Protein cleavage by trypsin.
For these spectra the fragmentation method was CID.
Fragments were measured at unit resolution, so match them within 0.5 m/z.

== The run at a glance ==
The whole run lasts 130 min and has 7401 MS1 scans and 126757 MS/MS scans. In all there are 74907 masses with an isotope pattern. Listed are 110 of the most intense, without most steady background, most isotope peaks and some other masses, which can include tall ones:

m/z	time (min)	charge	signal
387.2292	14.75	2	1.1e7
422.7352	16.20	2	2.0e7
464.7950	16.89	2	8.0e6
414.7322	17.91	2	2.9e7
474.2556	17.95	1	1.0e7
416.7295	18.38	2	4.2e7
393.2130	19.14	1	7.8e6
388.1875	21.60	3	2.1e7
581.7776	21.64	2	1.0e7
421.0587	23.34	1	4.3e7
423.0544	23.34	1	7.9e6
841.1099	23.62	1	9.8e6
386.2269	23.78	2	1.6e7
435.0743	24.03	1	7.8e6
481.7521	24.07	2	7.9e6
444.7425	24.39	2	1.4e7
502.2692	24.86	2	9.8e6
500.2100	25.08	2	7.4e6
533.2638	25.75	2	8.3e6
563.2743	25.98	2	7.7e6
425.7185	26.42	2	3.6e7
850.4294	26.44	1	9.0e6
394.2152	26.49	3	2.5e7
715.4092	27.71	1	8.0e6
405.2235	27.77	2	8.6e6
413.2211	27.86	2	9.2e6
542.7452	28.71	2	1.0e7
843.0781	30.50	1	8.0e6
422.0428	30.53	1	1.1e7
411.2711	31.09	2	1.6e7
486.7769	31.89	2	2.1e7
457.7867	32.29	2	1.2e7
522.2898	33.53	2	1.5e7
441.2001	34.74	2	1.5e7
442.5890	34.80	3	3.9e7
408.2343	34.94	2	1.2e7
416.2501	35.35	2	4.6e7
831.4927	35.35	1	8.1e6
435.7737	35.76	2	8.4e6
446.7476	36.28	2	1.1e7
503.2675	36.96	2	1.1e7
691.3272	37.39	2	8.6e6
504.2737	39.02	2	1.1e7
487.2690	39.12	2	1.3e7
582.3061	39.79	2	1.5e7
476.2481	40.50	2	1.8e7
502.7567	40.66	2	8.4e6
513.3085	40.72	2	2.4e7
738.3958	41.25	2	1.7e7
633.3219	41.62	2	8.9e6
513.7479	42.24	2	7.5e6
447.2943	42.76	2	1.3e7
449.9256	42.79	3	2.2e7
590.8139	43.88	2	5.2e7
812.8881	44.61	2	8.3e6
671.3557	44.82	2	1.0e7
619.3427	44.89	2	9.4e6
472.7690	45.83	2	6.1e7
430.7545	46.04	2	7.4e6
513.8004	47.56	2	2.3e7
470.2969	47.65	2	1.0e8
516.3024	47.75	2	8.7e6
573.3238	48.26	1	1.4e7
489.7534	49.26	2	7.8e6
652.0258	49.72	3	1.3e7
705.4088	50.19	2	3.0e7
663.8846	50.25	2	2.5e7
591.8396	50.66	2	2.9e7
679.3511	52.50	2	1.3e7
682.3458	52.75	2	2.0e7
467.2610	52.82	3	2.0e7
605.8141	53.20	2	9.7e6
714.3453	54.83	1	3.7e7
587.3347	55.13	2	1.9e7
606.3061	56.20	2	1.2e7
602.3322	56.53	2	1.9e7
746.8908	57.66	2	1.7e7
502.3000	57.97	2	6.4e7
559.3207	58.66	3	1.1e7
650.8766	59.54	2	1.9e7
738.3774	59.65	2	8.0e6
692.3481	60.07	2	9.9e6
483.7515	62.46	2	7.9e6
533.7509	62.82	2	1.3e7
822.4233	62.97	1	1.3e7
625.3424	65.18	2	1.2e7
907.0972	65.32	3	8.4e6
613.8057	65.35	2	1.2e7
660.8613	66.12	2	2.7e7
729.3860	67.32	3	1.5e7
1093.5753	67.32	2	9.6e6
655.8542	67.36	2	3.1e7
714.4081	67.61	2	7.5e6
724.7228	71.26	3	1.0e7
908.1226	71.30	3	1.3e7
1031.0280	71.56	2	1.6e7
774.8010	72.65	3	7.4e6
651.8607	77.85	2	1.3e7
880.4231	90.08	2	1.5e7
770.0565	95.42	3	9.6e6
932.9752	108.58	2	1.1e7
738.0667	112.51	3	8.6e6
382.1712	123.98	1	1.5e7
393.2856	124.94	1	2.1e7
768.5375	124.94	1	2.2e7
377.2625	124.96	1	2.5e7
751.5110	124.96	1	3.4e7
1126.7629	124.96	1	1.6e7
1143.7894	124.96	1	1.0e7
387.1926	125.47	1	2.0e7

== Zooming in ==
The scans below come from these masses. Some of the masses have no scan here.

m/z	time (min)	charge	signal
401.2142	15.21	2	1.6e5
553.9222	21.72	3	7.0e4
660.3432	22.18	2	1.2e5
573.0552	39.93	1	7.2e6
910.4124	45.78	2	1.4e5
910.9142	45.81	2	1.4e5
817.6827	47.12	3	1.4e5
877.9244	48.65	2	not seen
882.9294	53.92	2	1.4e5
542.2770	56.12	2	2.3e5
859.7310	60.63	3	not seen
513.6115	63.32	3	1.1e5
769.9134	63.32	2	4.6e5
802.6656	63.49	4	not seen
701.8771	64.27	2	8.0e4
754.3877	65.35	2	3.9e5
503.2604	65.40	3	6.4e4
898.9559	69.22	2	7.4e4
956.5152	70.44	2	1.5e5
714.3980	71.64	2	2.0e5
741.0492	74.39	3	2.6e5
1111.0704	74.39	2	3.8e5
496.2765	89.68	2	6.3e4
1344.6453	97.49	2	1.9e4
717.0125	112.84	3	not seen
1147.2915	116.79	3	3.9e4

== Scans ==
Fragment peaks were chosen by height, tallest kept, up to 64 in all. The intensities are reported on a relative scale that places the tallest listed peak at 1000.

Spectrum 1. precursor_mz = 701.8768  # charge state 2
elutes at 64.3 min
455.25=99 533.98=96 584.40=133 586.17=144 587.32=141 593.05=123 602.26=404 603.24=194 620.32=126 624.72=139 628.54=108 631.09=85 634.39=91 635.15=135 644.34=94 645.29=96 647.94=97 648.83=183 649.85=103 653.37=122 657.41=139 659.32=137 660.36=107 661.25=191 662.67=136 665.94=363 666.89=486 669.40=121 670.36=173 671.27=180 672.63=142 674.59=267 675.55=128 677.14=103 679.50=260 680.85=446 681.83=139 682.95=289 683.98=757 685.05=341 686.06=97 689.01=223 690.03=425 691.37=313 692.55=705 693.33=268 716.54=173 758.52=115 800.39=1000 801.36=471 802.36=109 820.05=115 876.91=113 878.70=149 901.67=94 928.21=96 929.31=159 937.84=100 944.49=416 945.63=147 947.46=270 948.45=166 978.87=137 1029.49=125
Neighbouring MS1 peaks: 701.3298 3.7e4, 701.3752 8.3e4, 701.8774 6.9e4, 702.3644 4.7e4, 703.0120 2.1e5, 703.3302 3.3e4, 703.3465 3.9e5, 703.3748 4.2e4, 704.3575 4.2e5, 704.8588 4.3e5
Peak annotations:
  800.39 y7
  947.46 y8 +F
  455.25 b4
  602.26 b5 +F
  1029.49 b9
  584.40 b5-H2O
  692.55 precursor-H2O(2+)
  603.24 b5 isotope
  801.36 y7 isotope
  948.45 y8 isotope
Best hit: EVLLFPAMKPQE with an M+1 precursor (about even)

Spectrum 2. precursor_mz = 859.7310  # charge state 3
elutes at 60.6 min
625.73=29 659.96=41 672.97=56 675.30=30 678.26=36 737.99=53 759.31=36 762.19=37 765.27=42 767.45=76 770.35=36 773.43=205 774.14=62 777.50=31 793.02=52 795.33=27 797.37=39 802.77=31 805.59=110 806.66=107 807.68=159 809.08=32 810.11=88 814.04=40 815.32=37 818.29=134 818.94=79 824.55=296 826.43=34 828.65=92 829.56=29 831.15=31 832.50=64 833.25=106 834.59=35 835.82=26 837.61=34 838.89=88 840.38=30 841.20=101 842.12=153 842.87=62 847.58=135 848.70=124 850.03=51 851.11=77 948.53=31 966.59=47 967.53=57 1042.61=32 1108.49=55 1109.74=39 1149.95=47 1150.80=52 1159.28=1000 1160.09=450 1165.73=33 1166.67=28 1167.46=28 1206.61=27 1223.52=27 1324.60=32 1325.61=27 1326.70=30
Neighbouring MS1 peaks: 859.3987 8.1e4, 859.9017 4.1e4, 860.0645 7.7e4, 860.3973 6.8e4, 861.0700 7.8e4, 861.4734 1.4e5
Peak annotations:
  966.59 y8
  1324.60 y12
  793.02 y14(2+) +PY
  773.43 y21(3+)
  833.25 y7-H2O
  1159.28 y21(2+) or b21(2+)
  1325.61 y12 isotope
Best hit: MQPDATGKYPYTGSLDC(cam)AMQTLK with an M+1 precursor (more likely than not)

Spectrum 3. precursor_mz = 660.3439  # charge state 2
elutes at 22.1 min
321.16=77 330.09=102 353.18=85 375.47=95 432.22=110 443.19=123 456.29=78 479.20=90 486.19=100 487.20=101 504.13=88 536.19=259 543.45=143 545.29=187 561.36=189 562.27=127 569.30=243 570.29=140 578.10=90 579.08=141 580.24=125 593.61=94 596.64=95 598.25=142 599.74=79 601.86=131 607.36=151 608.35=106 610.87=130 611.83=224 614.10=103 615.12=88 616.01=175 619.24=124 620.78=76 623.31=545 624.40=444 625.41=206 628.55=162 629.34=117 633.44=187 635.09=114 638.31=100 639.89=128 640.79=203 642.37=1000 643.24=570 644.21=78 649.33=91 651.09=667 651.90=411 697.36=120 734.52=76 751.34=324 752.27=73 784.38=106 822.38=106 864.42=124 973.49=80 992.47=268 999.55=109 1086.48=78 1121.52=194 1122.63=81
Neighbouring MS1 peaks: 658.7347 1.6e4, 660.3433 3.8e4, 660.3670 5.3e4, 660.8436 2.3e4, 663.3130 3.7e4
Peak annotations:
  321.16 y3 +SSK
  479.20 y5 +SA
  536.19 y6 +G
  623.31 y7 +S
  751.34 y8 +Q
  864.42 y9 +L
  992.47 y10 +Q
  1121.52 y11 +E
  561.36 y11(2+)
  610.87 y12(2+) +V
  456.29 b4
  569.30 b5 +L
  697.36 b6 +Q
  784.38 b7 +S
  999.55 b10 +GSA
  1086.48 b11 +S
  651.09 precursor-H2O(2+)
  752.27 y8 isotope
  1122.63 y11 isotope
Best hit: VVEQLQSGSASSK (almost certain)

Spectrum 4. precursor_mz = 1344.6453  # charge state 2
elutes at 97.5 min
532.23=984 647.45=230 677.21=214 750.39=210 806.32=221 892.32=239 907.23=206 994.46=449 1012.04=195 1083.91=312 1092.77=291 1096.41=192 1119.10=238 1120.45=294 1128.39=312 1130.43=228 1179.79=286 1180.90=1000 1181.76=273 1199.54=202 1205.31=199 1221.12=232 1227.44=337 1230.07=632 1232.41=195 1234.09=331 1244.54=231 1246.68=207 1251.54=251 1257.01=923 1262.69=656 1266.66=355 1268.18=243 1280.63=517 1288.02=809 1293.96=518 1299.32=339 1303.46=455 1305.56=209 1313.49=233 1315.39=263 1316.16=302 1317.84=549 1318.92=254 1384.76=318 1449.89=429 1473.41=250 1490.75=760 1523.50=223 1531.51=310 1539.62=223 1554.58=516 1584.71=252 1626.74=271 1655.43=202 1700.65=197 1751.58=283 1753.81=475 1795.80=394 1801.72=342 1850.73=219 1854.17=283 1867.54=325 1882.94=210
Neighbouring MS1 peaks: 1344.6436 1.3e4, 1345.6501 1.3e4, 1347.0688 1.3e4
Peak annotations: no assignments
Best hit: unknown

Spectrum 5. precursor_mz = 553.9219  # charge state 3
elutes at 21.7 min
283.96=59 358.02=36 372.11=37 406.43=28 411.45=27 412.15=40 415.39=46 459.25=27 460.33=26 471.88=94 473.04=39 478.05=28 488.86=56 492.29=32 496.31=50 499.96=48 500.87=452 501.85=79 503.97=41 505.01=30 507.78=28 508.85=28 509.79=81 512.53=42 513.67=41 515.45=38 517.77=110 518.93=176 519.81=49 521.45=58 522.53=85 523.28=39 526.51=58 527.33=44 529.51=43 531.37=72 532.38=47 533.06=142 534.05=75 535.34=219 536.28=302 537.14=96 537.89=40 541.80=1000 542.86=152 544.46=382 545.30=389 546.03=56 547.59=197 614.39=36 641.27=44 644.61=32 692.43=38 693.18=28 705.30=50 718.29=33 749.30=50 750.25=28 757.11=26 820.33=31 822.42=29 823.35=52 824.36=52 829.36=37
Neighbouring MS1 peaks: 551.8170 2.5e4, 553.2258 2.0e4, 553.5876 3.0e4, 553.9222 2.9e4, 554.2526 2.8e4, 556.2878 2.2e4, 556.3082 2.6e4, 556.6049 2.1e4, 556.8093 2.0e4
Peak annotations:
  641.27 y5
  829.36 y7 +ST
  614.39 b5
  509.79 b9(2+)
  500.87 b9-H2O(2+)
  547.59 precursor-H2O(3+)
Best hit: RELSQTDSTYDSEK with an M+1 precursor (almost certain)

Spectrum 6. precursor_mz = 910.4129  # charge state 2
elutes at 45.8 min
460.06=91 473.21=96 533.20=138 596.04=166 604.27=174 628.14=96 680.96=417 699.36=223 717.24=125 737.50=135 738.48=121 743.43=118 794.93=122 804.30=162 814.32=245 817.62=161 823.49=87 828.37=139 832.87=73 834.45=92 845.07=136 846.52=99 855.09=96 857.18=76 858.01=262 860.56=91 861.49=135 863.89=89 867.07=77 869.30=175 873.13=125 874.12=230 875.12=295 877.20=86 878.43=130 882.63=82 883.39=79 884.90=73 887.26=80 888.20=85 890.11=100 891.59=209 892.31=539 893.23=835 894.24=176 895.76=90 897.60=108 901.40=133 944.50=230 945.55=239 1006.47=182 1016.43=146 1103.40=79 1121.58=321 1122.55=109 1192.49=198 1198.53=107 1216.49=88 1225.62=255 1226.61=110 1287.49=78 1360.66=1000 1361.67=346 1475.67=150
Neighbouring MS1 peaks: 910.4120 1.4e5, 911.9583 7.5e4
Peak annotations:
  533.20 y5
  604.27 y6 +A
  717.24 y7 +L
  804.30 y8 +S
  1006.47 y10 +TT
  1121.58 y11 +D
  1192.49 y12 +A
  1360.66 y14 +PA
  680.96 y14(2+)
  1475.67 y15 +D
  817.62 y17(2+) +SA
  460.06 b5
  628.14 b7 +PA
  814.32 b9 +AD
  1016.43 b11 +TT
  1103.40 b12 +S
  1216.49 b13 +L
  1287.49 b14 +A
  1198.53 b13-H2O
  699.36 b8 or y7-H2O
  901.40 precursor-H2O(2+)
  1122.55 y11 isotope
  1361.67 y14 isotope
Best hit: DASADPAADTTSLADAEAK (almost certain)

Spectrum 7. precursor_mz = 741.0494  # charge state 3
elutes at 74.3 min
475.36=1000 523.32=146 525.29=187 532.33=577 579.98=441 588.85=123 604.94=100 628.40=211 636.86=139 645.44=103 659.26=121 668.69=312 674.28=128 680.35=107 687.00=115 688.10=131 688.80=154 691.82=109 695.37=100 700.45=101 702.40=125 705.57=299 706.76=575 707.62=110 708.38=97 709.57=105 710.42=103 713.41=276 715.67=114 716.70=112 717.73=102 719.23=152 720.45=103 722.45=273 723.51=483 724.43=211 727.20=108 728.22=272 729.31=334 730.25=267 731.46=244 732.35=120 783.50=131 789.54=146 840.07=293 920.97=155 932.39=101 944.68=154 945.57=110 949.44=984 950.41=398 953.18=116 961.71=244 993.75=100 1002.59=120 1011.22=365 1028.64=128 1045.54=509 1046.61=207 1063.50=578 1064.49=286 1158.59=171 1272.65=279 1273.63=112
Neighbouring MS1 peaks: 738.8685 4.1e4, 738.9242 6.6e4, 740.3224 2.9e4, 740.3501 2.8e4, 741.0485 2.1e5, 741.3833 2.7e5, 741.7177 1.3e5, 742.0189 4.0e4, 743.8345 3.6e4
Peak annotations:
  949.44 y8
  475.36 y8(2+)
  1063.50 y9 +N
  532.33 y9(2+)
  588.85 y10(2+) +L
  645.44 y11(2+) +L
  702.40 y12(2+) +N
  789.54 y14(2+) +SS
  840.07 y15(2+) +T
  961.71 y18(2+) +GSV
  1011.22 y19(2+) +V
  1045.54 b11
  523.32 b11(2+)
  1158.59 b12 +L
  579.98 b12(2+)
  1272.65 b13 +N
  920.97 b18(2+)
  525.29 b6-H2O
  713.41 b8-H2O
  932.39 b10 or y8-NH3
  950.41 y8 isotope
  1046.61 b11 isotope
  1064.49 y9 isotope
  1273.63 b13 isotope
Best hit: SIVGSVTSSNLLNPQDDLSFK (almost certain)

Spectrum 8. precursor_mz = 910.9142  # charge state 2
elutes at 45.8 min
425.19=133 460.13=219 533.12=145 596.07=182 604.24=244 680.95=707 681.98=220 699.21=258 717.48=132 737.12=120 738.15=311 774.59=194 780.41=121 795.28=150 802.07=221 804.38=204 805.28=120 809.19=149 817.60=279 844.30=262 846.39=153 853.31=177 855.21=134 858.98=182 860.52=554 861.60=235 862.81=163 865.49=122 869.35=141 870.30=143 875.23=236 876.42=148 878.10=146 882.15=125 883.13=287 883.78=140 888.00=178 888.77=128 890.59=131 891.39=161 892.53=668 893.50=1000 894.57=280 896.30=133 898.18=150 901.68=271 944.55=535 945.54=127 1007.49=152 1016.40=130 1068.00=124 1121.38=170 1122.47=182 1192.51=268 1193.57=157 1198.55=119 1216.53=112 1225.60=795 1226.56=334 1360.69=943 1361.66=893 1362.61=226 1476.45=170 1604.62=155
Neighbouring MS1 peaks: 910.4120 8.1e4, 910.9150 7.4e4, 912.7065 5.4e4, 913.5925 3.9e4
Peak annotations:
  533.12 y5
  604.24 y6 +A
  717.48 y7 +L
  804.38 y8 +S
  1121.38 y11 +DTT
  1192.51 y12 +A
  1360.69 y14 +PA
  680.95 y14(2+)
  738.15 y15(2+) +D
  817.60 y17(2+) +SA
  460.13 b5
  699.21 b8 +PAA
  1016.40 b11 +DTT
  1216.53 b13 +SL
  1198.55 b13-H2O
  805.28 y8 isotope
  1193.57 y12 isotope
  1361.66 y14 isotope
Best hit: DASADPAADTTSLADAEAK with an M+1 precursor (almost certain)

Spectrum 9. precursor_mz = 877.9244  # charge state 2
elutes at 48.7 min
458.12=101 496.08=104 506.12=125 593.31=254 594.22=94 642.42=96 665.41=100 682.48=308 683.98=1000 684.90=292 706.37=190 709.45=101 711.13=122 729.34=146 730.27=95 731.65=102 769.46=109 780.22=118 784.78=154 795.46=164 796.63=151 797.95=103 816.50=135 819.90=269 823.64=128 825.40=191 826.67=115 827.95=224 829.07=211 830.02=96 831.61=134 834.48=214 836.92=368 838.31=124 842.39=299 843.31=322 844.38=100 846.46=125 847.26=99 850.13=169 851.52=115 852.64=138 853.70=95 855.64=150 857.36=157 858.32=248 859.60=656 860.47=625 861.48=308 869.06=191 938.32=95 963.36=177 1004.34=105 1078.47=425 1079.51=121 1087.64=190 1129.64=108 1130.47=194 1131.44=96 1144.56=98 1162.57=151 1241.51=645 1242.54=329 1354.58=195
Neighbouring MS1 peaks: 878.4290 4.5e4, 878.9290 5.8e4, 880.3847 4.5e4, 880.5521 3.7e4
Peak annotations:
  506.12 y5
  593.31 y6 +S
  706.37 y7 +L
  834.48 y8 +Q
  963.36 y9 +E
  1078.47 y10 +D
  1241.51 y11 +Y
  1354.58 y12 +L
  1162.57 b10
  1144.56 b10-H2O
  869.06 precursor-H2O(2+)
  594.22 y6 isotope
  1079.51 y10 isotope
  1242.54 y11 isotope
Best hit: ESALLYDEQLSSASNK (almost certain)

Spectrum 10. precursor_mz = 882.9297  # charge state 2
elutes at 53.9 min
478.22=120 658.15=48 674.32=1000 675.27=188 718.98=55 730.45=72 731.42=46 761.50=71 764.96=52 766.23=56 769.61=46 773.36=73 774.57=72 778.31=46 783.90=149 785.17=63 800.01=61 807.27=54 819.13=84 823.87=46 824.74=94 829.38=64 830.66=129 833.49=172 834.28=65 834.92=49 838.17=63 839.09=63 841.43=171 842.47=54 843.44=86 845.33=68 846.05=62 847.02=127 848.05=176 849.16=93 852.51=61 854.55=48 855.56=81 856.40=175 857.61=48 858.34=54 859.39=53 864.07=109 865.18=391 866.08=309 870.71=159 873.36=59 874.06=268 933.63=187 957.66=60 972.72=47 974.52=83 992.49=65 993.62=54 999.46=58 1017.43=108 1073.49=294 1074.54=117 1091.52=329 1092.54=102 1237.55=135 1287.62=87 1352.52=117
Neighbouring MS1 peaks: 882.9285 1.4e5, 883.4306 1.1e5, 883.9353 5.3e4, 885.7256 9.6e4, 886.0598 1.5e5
Peak annotations:
  478.22 y4
  674.32 y6 +PV
  773.36 y7 +V
  1017.43 y9 +ED
  1237.55 y11 +GY
  1352.52 y12 +D
  783.90 y14(2+) +TI
  833.49 y15(2+) +V
  992.49 b9
  1091.52 b10 +V
  1287.62 b12 +PV
  999.46 y9-H2O
  730.45 b7-H2O
  974.52 b9-H2O
  1073.49 b10-H2O
  874.06 precursor-H2O(2+)
  675.27 y6 isotope
  1074.54 b10-H2O isotope
  1092.54 b10 isotope
Best hit: VVTIDGYEDVPVN(deam)SEK (highly likely)

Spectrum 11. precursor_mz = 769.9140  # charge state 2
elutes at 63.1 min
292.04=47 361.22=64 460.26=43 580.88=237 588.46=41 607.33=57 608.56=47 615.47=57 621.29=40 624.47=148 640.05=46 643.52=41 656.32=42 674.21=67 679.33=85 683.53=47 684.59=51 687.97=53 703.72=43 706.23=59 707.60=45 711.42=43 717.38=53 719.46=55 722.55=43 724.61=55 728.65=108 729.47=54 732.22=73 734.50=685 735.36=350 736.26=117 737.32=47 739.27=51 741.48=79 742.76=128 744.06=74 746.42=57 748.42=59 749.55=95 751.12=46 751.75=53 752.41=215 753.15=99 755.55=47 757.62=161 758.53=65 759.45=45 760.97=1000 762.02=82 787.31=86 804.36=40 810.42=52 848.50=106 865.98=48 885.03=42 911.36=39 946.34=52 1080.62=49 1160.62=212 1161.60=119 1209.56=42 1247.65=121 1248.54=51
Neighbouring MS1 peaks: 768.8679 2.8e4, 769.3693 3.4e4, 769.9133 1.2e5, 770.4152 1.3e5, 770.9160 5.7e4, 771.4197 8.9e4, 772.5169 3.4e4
Peak annotations:
  361.22 y3 +LTK
  460.26 y4 +V
  607.33 y5 +F
  735.36 y7 +GA
  848.50 y8 +I
  1160.62 y11 +PSQ
  580.88 y11(2+)
  1247.65 y12 +S
  624.47 y12(2+)
  292.04 b2 +QY
  804.36 b7
  717.38 y7-H2O
  674.21 b6-NH3
  787.31 b7-NH3
  760.97 precursor-H2O(2+)
  736.26 y7 isotope
  1161.60 y11 isotope
  1248.54 y12 isotope
Best hit: QYSPSQIGAFVLTK (almost certain)

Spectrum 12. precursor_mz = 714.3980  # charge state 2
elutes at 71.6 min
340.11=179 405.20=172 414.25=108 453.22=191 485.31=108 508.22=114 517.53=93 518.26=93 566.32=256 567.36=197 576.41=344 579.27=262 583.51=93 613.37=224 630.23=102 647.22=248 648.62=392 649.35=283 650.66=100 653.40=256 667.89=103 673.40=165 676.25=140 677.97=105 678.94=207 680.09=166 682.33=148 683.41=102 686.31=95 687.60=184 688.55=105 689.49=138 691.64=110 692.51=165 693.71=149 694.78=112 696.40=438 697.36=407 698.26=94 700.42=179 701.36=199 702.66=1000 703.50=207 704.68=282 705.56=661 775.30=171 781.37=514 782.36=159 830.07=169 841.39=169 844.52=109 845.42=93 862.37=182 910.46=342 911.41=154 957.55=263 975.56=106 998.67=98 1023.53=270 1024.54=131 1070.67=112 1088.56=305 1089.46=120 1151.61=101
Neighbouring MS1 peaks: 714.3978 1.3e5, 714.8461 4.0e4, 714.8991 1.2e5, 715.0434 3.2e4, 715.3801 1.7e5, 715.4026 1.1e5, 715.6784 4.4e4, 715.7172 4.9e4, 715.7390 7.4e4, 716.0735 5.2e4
Peak annotations:
  340.11 y3 +HAL
  453.22 y4 +I
  566.32 y5 +I
  653.40 y6 +S
  781.37 y8 +AG
  910.46 y9 +E
  1023.53 y10 +L
  1151.61 y11 +Q
  576.41 y11(2+)
  405.20 b3 +LYQ
  518.26 b4 +L
  647.22 b5 +E
  775.30 b7 +AG
  862.37 b8 +S
  975.56 b9 +I
  1088.56 b10 +I
  630.23 b5-NH3
  957.55 b9-H2O
  705.56 precursor-H2O(2+)
  782.36 y8 isotope
  911.41 y9 isotope
  1024.54 y10 isotope
  1089.46 b10 isotope
Best hit: LYQLEAGSIIHAL (almost certain)

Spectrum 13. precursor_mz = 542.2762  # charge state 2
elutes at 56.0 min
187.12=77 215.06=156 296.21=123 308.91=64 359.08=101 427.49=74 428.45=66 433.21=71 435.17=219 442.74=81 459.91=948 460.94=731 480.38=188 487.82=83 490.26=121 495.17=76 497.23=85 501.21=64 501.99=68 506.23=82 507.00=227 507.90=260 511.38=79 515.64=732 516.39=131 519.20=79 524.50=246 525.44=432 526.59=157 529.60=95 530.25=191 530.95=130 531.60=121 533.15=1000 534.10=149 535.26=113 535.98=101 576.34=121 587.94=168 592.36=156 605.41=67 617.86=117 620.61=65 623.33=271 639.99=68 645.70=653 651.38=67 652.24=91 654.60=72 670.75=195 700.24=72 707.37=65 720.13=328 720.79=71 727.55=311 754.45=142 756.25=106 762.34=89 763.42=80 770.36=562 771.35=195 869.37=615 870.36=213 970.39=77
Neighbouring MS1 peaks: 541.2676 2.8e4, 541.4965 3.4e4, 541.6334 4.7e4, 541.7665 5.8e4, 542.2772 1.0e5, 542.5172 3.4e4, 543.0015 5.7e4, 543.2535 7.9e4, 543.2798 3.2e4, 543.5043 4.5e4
Peak annotations:
  623.33 y5
  770.36 y6 +F
  869.37 y7 +V
  435.17 y7(2+)
  970.39 y8 +T
  215.06 b2 +LT
  576.34 b5 +VFD
  762.34 b7 +GE
  490.26 y4-H2O
  296.21 b3-H2O
  187.12 a2
  533.15 precursor-H2O(2+)
  771.35 y6 isotope
  870.36 y7 isotope
Best hit: LTVFDGEFR (highly likely)

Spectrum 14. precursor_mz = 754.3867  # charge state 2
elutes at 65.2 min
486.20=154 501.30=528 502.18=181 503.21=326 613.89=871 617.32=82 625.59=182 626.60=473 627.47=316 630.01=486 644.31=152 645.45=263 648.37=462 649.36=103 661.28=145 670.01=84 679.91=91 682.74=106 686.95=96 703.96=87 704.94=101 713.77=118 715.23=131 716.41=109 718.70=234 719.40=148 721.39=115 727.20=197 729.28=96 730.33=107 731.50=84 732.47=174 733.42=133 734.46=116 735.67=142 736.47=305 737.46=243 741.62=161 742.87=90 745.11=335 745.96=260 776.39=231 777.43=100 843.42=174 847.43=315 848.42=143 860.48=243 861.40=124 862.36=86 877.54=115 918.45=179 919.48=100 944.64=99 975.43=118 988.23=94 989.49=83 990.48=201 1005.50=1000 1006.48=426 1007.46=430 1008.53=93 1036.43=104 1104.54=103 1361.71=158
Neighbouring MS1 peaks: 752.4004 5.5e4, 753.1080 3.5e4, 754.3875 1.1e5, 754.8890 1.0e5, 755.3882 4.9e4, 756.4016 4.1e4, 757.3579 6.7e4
Peak annotations:
  501.30 y4
  648.37 y5 +F
  776.39 y6 +Q
  847.43 y7 +A
  918.45 y8 +A
  1005.50 y9 +S
  645.45 y12(2+) +ANV
  503.21 b5
  661.28 b7 +SA
  732.47 b8 +A
  860.48 b9 +Q
  1007.46 b10 +F
  1361.71 b13 +PWA
  486.20 b5-NH3
  644.31 b7-NH3
  843.42 b9-NH3
  989.49 b10-H2O
  990.48 b10-NH3
  1104.54 y10 or b11
  745.11 precursor-H2O(2+)
  502.18 y4 isotope
  649.36 y5 isotope
  777.43 y6 isotope
  848.42 y7 isotope
  861.40 b9 isotope
  919.48 y8 isotope
  1006.48 y9 isotope
  1008.53 b10 isotope
Best hit: AFANVSAAQFPWAK (almost certain)

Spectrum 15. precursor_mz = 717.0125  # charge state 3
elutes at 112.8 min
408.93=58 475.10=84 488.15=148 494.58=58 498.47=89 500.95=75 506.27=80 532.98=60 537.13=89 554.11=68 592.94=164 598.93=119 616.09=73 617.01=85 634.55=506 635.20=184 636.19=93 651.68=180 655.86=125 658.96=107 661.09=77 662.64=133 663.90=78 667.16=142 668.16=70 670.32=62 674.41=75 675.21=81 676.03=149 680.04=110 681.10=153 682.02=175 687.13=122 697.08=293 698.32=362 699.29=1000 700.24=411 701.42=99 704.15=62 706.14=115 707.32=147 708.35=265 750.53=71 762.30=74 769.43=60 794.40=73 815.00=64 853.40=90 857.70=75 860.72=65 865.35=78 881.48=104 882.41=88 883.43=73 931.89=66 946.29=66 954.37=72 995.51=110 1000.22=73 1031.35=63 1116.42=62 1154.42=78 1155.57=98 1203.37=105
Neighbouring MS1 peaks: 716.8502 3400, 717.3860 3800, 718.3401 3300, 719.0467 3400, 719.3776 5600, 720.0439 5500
Peak annotations:
  506.27 y4
  592.94 y5 +S
  706.14 y6 +L
  1154.42 y10
  634.55 y11(2+) +L
  698.32 b6
  769.43 b7 +A
  995.51 b9 +IL
  498.47 b9(2+)
  488.15 y4-H2O
  865.35 b8-NH3
  670.32 a6
Best hit: N(deam)LQDIIAILGM(ox)DELSEDDK (about even); NLQ(deam)DIIAILGM(ox)DELSEDDK (less likely)
The site of the modification is ambiguous.

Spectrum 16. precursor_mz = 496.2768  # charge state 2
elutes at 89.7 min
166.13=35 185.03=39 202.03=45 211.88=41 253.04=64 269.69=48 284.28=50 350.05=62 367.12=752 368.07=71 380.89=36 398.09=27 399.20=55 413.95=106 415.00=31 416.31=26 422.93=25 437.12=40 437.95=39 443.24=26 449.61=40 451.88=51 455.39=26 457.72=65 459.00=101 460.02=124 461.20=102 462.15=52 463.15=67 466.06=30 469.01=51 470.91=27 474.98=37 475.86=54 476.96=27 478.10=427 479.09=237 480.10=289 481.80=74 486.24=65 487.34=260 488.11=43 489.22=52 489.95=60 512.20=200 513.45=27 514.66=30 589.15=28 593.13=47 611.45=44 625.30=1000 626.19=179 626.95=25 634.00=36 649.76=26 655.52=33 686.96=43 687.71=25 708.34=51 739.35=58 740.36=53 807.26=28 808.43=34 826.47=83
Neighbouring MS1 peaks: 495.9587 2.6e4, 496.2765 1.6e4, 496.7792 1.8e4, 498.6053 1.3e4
Peak annotations:
  166.13 y1 +F
  253.04 y2 +S
  367.12 y3 +N
  480.10 y4 +I
  708.34 y6 +DL
  807.26 y7 +V
  185.03 b2 +AL
  399.20 b4 +VD
  512.20 b5 +L
  625.30 b6 +I
  739.35 b7 +N
  826.47 b8 +S
  350.05 y3-NH3
  463.15 y4-NH3
  808.43 b8-H2O
  487.34 precursor-H2O(2+)
  368.07 y3 isotope
  626.19 b6 isotope
Best hit: ALVDLINSF (almost certain)

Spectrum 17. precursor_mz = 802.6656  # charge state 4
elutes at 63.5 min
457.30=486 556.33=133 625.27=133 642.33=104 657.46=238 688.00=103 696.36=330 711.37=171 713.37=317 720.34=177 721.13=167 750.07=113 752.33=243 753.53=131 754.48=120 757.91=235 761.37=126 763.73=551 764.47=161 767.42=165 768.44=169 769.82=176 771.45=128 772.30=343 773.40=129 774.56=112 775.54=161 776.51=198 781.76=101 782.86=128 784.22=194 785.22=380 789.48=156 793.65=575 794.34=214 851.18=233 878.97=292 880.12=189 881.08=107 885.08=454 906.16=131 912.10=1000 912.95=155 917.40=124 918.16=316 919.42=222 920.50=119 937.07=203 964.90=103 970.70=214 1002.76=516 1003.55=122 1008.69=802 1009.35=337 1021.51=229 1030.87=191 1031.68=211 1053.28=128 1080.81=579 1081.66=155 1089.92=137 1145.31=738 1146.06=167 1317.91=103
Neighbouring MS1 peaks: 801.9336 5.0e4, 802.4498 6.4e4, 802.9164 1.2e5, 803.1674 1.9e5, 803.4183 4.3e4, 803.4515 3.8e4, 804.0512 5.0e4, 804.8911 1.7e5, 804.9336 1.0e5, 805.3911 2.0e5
Peak annotations:
  556.33 y5
  657.46 y6 +T
  772.30 y7 +D
  919.42 y8 +F
  1053.28 y18(2+)
  1008.69 y27(3+)
  1080.81 b20(2+)
  1145.31 b21(2+) +E
  885.08 b24(3+) +FDT
  789.48 b8-NH3
  457.30 y4 or b5
  918.16 y24(3+) or b25(3+)
  773.40 y7 isotope
  920.50 y8 isotope
Best hit: AINTGLVHPSINQFDREPAVEFDTVPNVK (almost certain)

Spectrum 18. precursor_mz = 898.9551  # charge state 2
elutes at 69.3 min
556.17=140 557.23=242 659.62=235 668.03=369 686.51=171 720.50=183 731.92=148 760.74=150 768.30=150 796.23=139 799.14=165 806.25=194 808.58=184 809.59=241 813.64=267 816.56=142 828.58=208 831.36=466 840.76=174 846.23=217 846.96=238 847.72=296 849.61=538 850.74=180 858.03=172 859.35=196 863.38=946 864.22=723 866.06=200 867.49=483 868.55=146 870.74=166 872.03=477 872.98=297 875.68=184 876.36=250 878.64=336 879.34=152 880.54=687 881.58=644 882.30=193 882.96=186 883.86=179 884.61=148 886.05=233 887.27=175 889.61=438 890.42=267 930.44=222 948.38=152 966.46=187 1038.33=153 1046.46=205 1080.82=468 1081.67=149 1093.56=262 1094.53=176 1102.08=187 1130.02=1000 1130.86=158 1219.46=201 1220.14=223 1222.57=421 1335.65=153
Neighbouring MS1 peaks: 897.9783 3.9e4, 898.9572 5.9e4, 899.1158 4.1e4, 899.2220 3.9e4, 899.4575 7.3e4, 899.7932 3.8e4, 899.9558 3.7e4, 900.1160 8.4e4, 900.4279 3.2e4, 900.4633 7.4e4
Peak annotations:
  831.36 y8
  930.44 y9 +V
  1093.56 y10 +Y
  1222.57 y11 +E
  1335.65 y12 +I
  863.38 y16(2+)
  867.49 b8
  966.46 b9 +V
  557.23 b6-H2O
  889.61 precursor-H2O(2+)
  868.55 b8 isotope
  1094.53 y10 isotope
Best hit: AVGSFIEYVNEGGDIVK (almost certain)

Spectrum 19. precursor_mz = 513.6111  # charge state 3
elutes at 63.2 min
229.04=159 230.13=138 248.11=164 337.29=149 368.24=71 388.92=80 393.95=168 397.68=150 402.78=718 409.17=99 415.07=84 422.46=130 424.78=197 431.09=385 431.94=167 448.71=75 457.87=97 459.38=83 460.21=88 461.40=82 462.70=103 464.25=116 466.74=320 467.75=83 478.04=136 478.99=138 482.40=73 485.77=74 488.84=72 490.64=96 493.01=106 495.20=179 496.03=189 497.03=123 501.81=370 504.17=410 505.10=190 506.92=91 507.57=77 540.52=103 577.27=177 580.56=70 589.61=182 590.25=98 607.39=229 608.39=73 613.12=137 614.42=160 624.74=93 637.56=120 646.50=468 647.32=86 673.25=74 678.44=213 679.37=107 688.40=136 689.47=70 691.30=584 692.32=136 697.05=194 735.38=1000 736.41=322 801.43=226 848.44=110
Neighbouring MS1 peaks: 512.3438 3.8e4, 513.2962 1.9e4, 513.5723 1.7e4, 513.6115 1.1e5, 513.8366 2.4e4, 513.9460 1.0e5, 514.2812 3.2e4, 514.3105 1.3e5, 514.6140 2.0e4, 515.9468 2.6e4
Same neutral mass as scan 11, in a different charge state and at about the same time. The peaks in common include that scan's y4, y5, y7 and y8.
Peak annotations:
  248.11 y2 +TK
  460.21 y4 +VL
  607.39 y5 +F
  678.44 y6 +A
  735.38 y7 +G
  368.24 y7(2+)
  848.44 y8 +I
  424.78 y8(2+)
  488.84 y9(2+) +Q
  691.30 b6
  402.78 b7(2+) +I
  431.09 b8(2+) +G
  466.74 b9(2+) +A
  540.52 b10(2+) +F
  646.50 b12(2+) +VL
  673.25 b6-H2O
  457.87 b9-H2O(2+)
  590.25 b11(2+) or y5-NH3
  697.05 b13(2+) or y13-H2O(2+)
  507.57 precursor-H2O(3+)
  608.39 y5 isotope
  679.37 y6 isotope
  692.32 b6 isotope
  736.41 y7 isotope
Best hit: QYSPSQIGAFVLTK (almost certain)

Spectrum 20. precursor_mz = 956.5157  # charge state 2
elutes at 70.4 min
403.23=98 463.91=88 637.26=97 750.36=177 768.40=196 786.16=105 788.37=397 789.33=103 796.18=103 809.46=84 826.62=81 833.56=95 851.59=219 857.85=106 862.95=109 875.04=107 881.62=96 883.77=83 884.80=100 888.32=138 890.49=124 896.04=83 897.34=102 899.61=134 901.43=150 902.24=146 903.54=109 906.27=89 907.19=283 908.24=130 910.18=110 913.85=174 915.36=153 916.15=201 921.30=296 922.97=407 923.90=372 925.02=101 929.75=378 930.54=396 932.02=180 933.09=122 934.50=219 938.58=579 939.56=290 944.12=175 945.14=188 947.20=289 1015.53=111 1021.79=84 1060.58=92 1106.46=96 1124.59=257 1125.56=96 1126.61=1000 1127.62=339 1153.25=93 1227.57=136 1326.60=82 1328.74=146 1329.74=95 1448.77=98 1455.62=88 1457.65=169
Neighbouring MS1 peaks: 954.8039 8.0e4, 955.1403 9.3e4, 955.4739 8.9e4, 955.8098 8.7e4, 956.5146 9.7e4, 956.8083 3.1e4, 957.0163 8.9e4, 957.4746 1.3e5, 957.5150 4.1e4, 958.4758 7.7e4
Peak annotations:
  788.37 y7
  901.43 y8 +L
  1126.61 y10 +PQ
  1227.57 y11 +T
  1328.74 y12 +T
  1457.65 y13 +E
  1124.59 b10
  1448.77 b13 +PIN
  768.40 b7-H2O
  1106.46 b10-H2O
  789.33 y7 isotope
  1125.56 b10 isotope
  1127.62 y10 isotope
  1329.74 y12 isotope
Best hit: MPIIETTPQLPINPYGK (almost certain)

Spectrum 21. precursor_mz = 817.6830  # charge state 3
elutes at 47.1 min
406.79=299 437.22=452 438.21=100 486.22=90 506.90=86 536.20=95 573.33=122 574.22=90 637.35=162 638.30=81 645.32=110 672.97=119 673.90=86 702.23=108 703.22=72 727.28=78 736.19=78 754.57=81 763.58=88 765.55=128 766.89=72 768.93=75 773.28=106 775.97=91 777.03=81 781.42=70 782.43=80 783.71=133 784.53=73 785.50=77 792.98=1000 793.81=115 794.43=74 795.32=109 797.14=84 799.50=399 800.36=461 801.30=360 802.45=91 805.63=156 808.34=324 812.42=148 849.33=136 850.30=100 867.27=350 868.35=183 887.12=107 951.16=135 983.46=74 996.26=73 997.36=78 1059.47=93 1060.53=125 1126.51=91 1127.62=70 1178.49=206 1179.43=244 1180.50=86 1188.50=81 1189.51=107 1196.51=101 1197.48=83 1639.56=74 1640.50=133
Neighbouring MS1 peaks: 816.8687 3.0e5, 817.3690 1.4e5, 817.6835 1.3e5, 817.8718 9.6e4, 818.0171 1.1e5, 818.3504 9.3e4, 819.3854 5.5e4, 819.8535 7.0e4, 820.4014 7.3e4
Peak annotations:
  486.22 y6
  573.33 y7 +S
  812.42 y10 +PAA
  406.79 y10(2+)
  792.98 y18(2+)
  887.12 y20(2+) +GM
  951.16 y22(2+) +GA
  736.19 b8
  867.27 b9 +M
  727.28 b15(2+)
  1639.56 b17 +DA
  983.46 b21(2+)
  794.43 y10-H2O
  795.32 y10-NH3
  1060.53 b12-H2O
  775.97 b16-H2O(2+)
  849.33 b9-H2O or y19-H2O(2+)
  868.35 b9 isotope
Best hit: MYQGAGAGMPGGMDEDAPAASGGAGPK (highly likely)

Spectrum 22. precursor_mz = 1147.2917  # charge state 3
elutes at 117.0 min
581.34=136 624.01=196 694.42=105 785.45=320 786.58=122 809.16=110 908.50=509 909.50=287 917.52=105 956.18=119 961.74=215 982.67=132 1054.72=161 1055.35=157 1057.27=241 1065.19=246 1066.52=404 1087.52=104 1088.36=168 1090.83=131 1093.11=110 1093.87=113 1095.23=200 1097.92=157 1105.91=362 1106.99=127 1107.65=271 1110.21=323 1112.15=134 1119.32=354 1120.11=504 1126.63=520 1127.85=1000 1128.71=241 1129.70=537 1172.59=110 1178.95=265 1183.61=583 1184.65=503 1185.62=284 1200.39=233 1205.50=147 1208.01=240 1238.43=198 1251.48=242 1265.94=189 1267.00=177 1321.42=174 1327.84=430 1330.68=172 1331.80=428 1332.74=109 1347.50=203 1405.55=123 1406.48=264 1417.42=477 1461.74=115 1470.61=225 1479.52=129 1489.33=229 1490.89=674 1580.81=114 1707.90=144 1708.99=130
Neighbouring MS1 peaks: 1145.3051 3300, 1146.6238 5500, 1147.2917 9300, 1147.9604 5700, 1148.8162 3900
Peak annotations:
  785.45 y7
  1126.63 y10 +PML
  1183.61 y11 +G
  1330.68 y12 +F
  1265.94 y23(2+)
  694.42 b7
  908.50 b9 +DV
  1707.90 b16
  1054.72 b20(2+)
  1127.85 b21(2+) +F
  1119.32 b21-H2O(2+)
  786.58 y7 isotope
  909.50 b9 isotope
  1184.65 y11 isotope
  1708.99 b16 isotope
Best hit: IAPTVLVDVPLDTELMTGEIFGPMLPIITVDK with an M+2 precursor (highly likely)

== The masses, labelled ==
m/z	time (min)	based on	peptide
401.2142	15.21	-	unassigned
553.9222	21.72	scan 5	RELSQTDSTYDSEK with an M+1 precursor
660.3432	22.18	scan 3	VVEQLQSGSASSK
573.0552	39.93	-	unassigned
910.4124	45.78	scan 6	DASADPAADTTSLADAEAK
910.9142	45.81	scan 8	DASADPAADTTSLADAEAK with an M+1 precursor
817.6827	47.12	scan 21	MYQGAGAGMPGGMDEDAPAASGGAGPK
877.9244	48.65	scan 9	ESALLYDEQLSSASNK
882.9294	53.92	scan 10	VVTIDGYEDVPVN(deam)SEK
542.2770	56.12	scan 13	LTVFDGEFR
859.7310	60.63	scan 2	MQPDATGKYPYTGSLDC(cam)AMQTLK with an M+1 precursor (uncertain)
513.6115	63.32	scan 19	QYSPSQIGAFVLTK
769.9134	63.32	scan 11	QYSPSQIGAFVLTK
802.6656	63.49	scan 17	AINTGLVHPSINQFDREPAVEFDTVPNVK
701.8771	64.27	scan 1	EVLLFPAMKPQE with an M+1 precursor (only a guess)
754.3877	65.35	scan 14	AFANVSAAQFPWAK
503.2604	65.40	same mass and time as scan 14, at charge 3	AFANVSAAQFPWAK
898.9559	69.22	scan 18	AVGSFIEYVNEGGDIVK
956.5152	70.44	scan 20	MPIIETTPQLPINPYGK
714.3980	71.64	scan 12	LYQLEAGSIIHAL
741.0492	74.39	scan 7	SIVGSVTSSNLLNPQDDLSFK
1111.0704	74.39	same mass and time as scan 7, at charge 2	SIVGSVTSSNLLNPQDDLSFK
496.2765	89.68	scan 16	ALVDLINSF
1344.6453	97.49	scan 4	unassigned
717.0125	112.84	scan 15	N(deam)LQDIIAILGM(ox)DELSEDDK (uncertain)
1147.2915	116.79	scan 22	IAPTVLVDVPLDTELMTGEIFGPMLPIITVDK with an M+2 precursor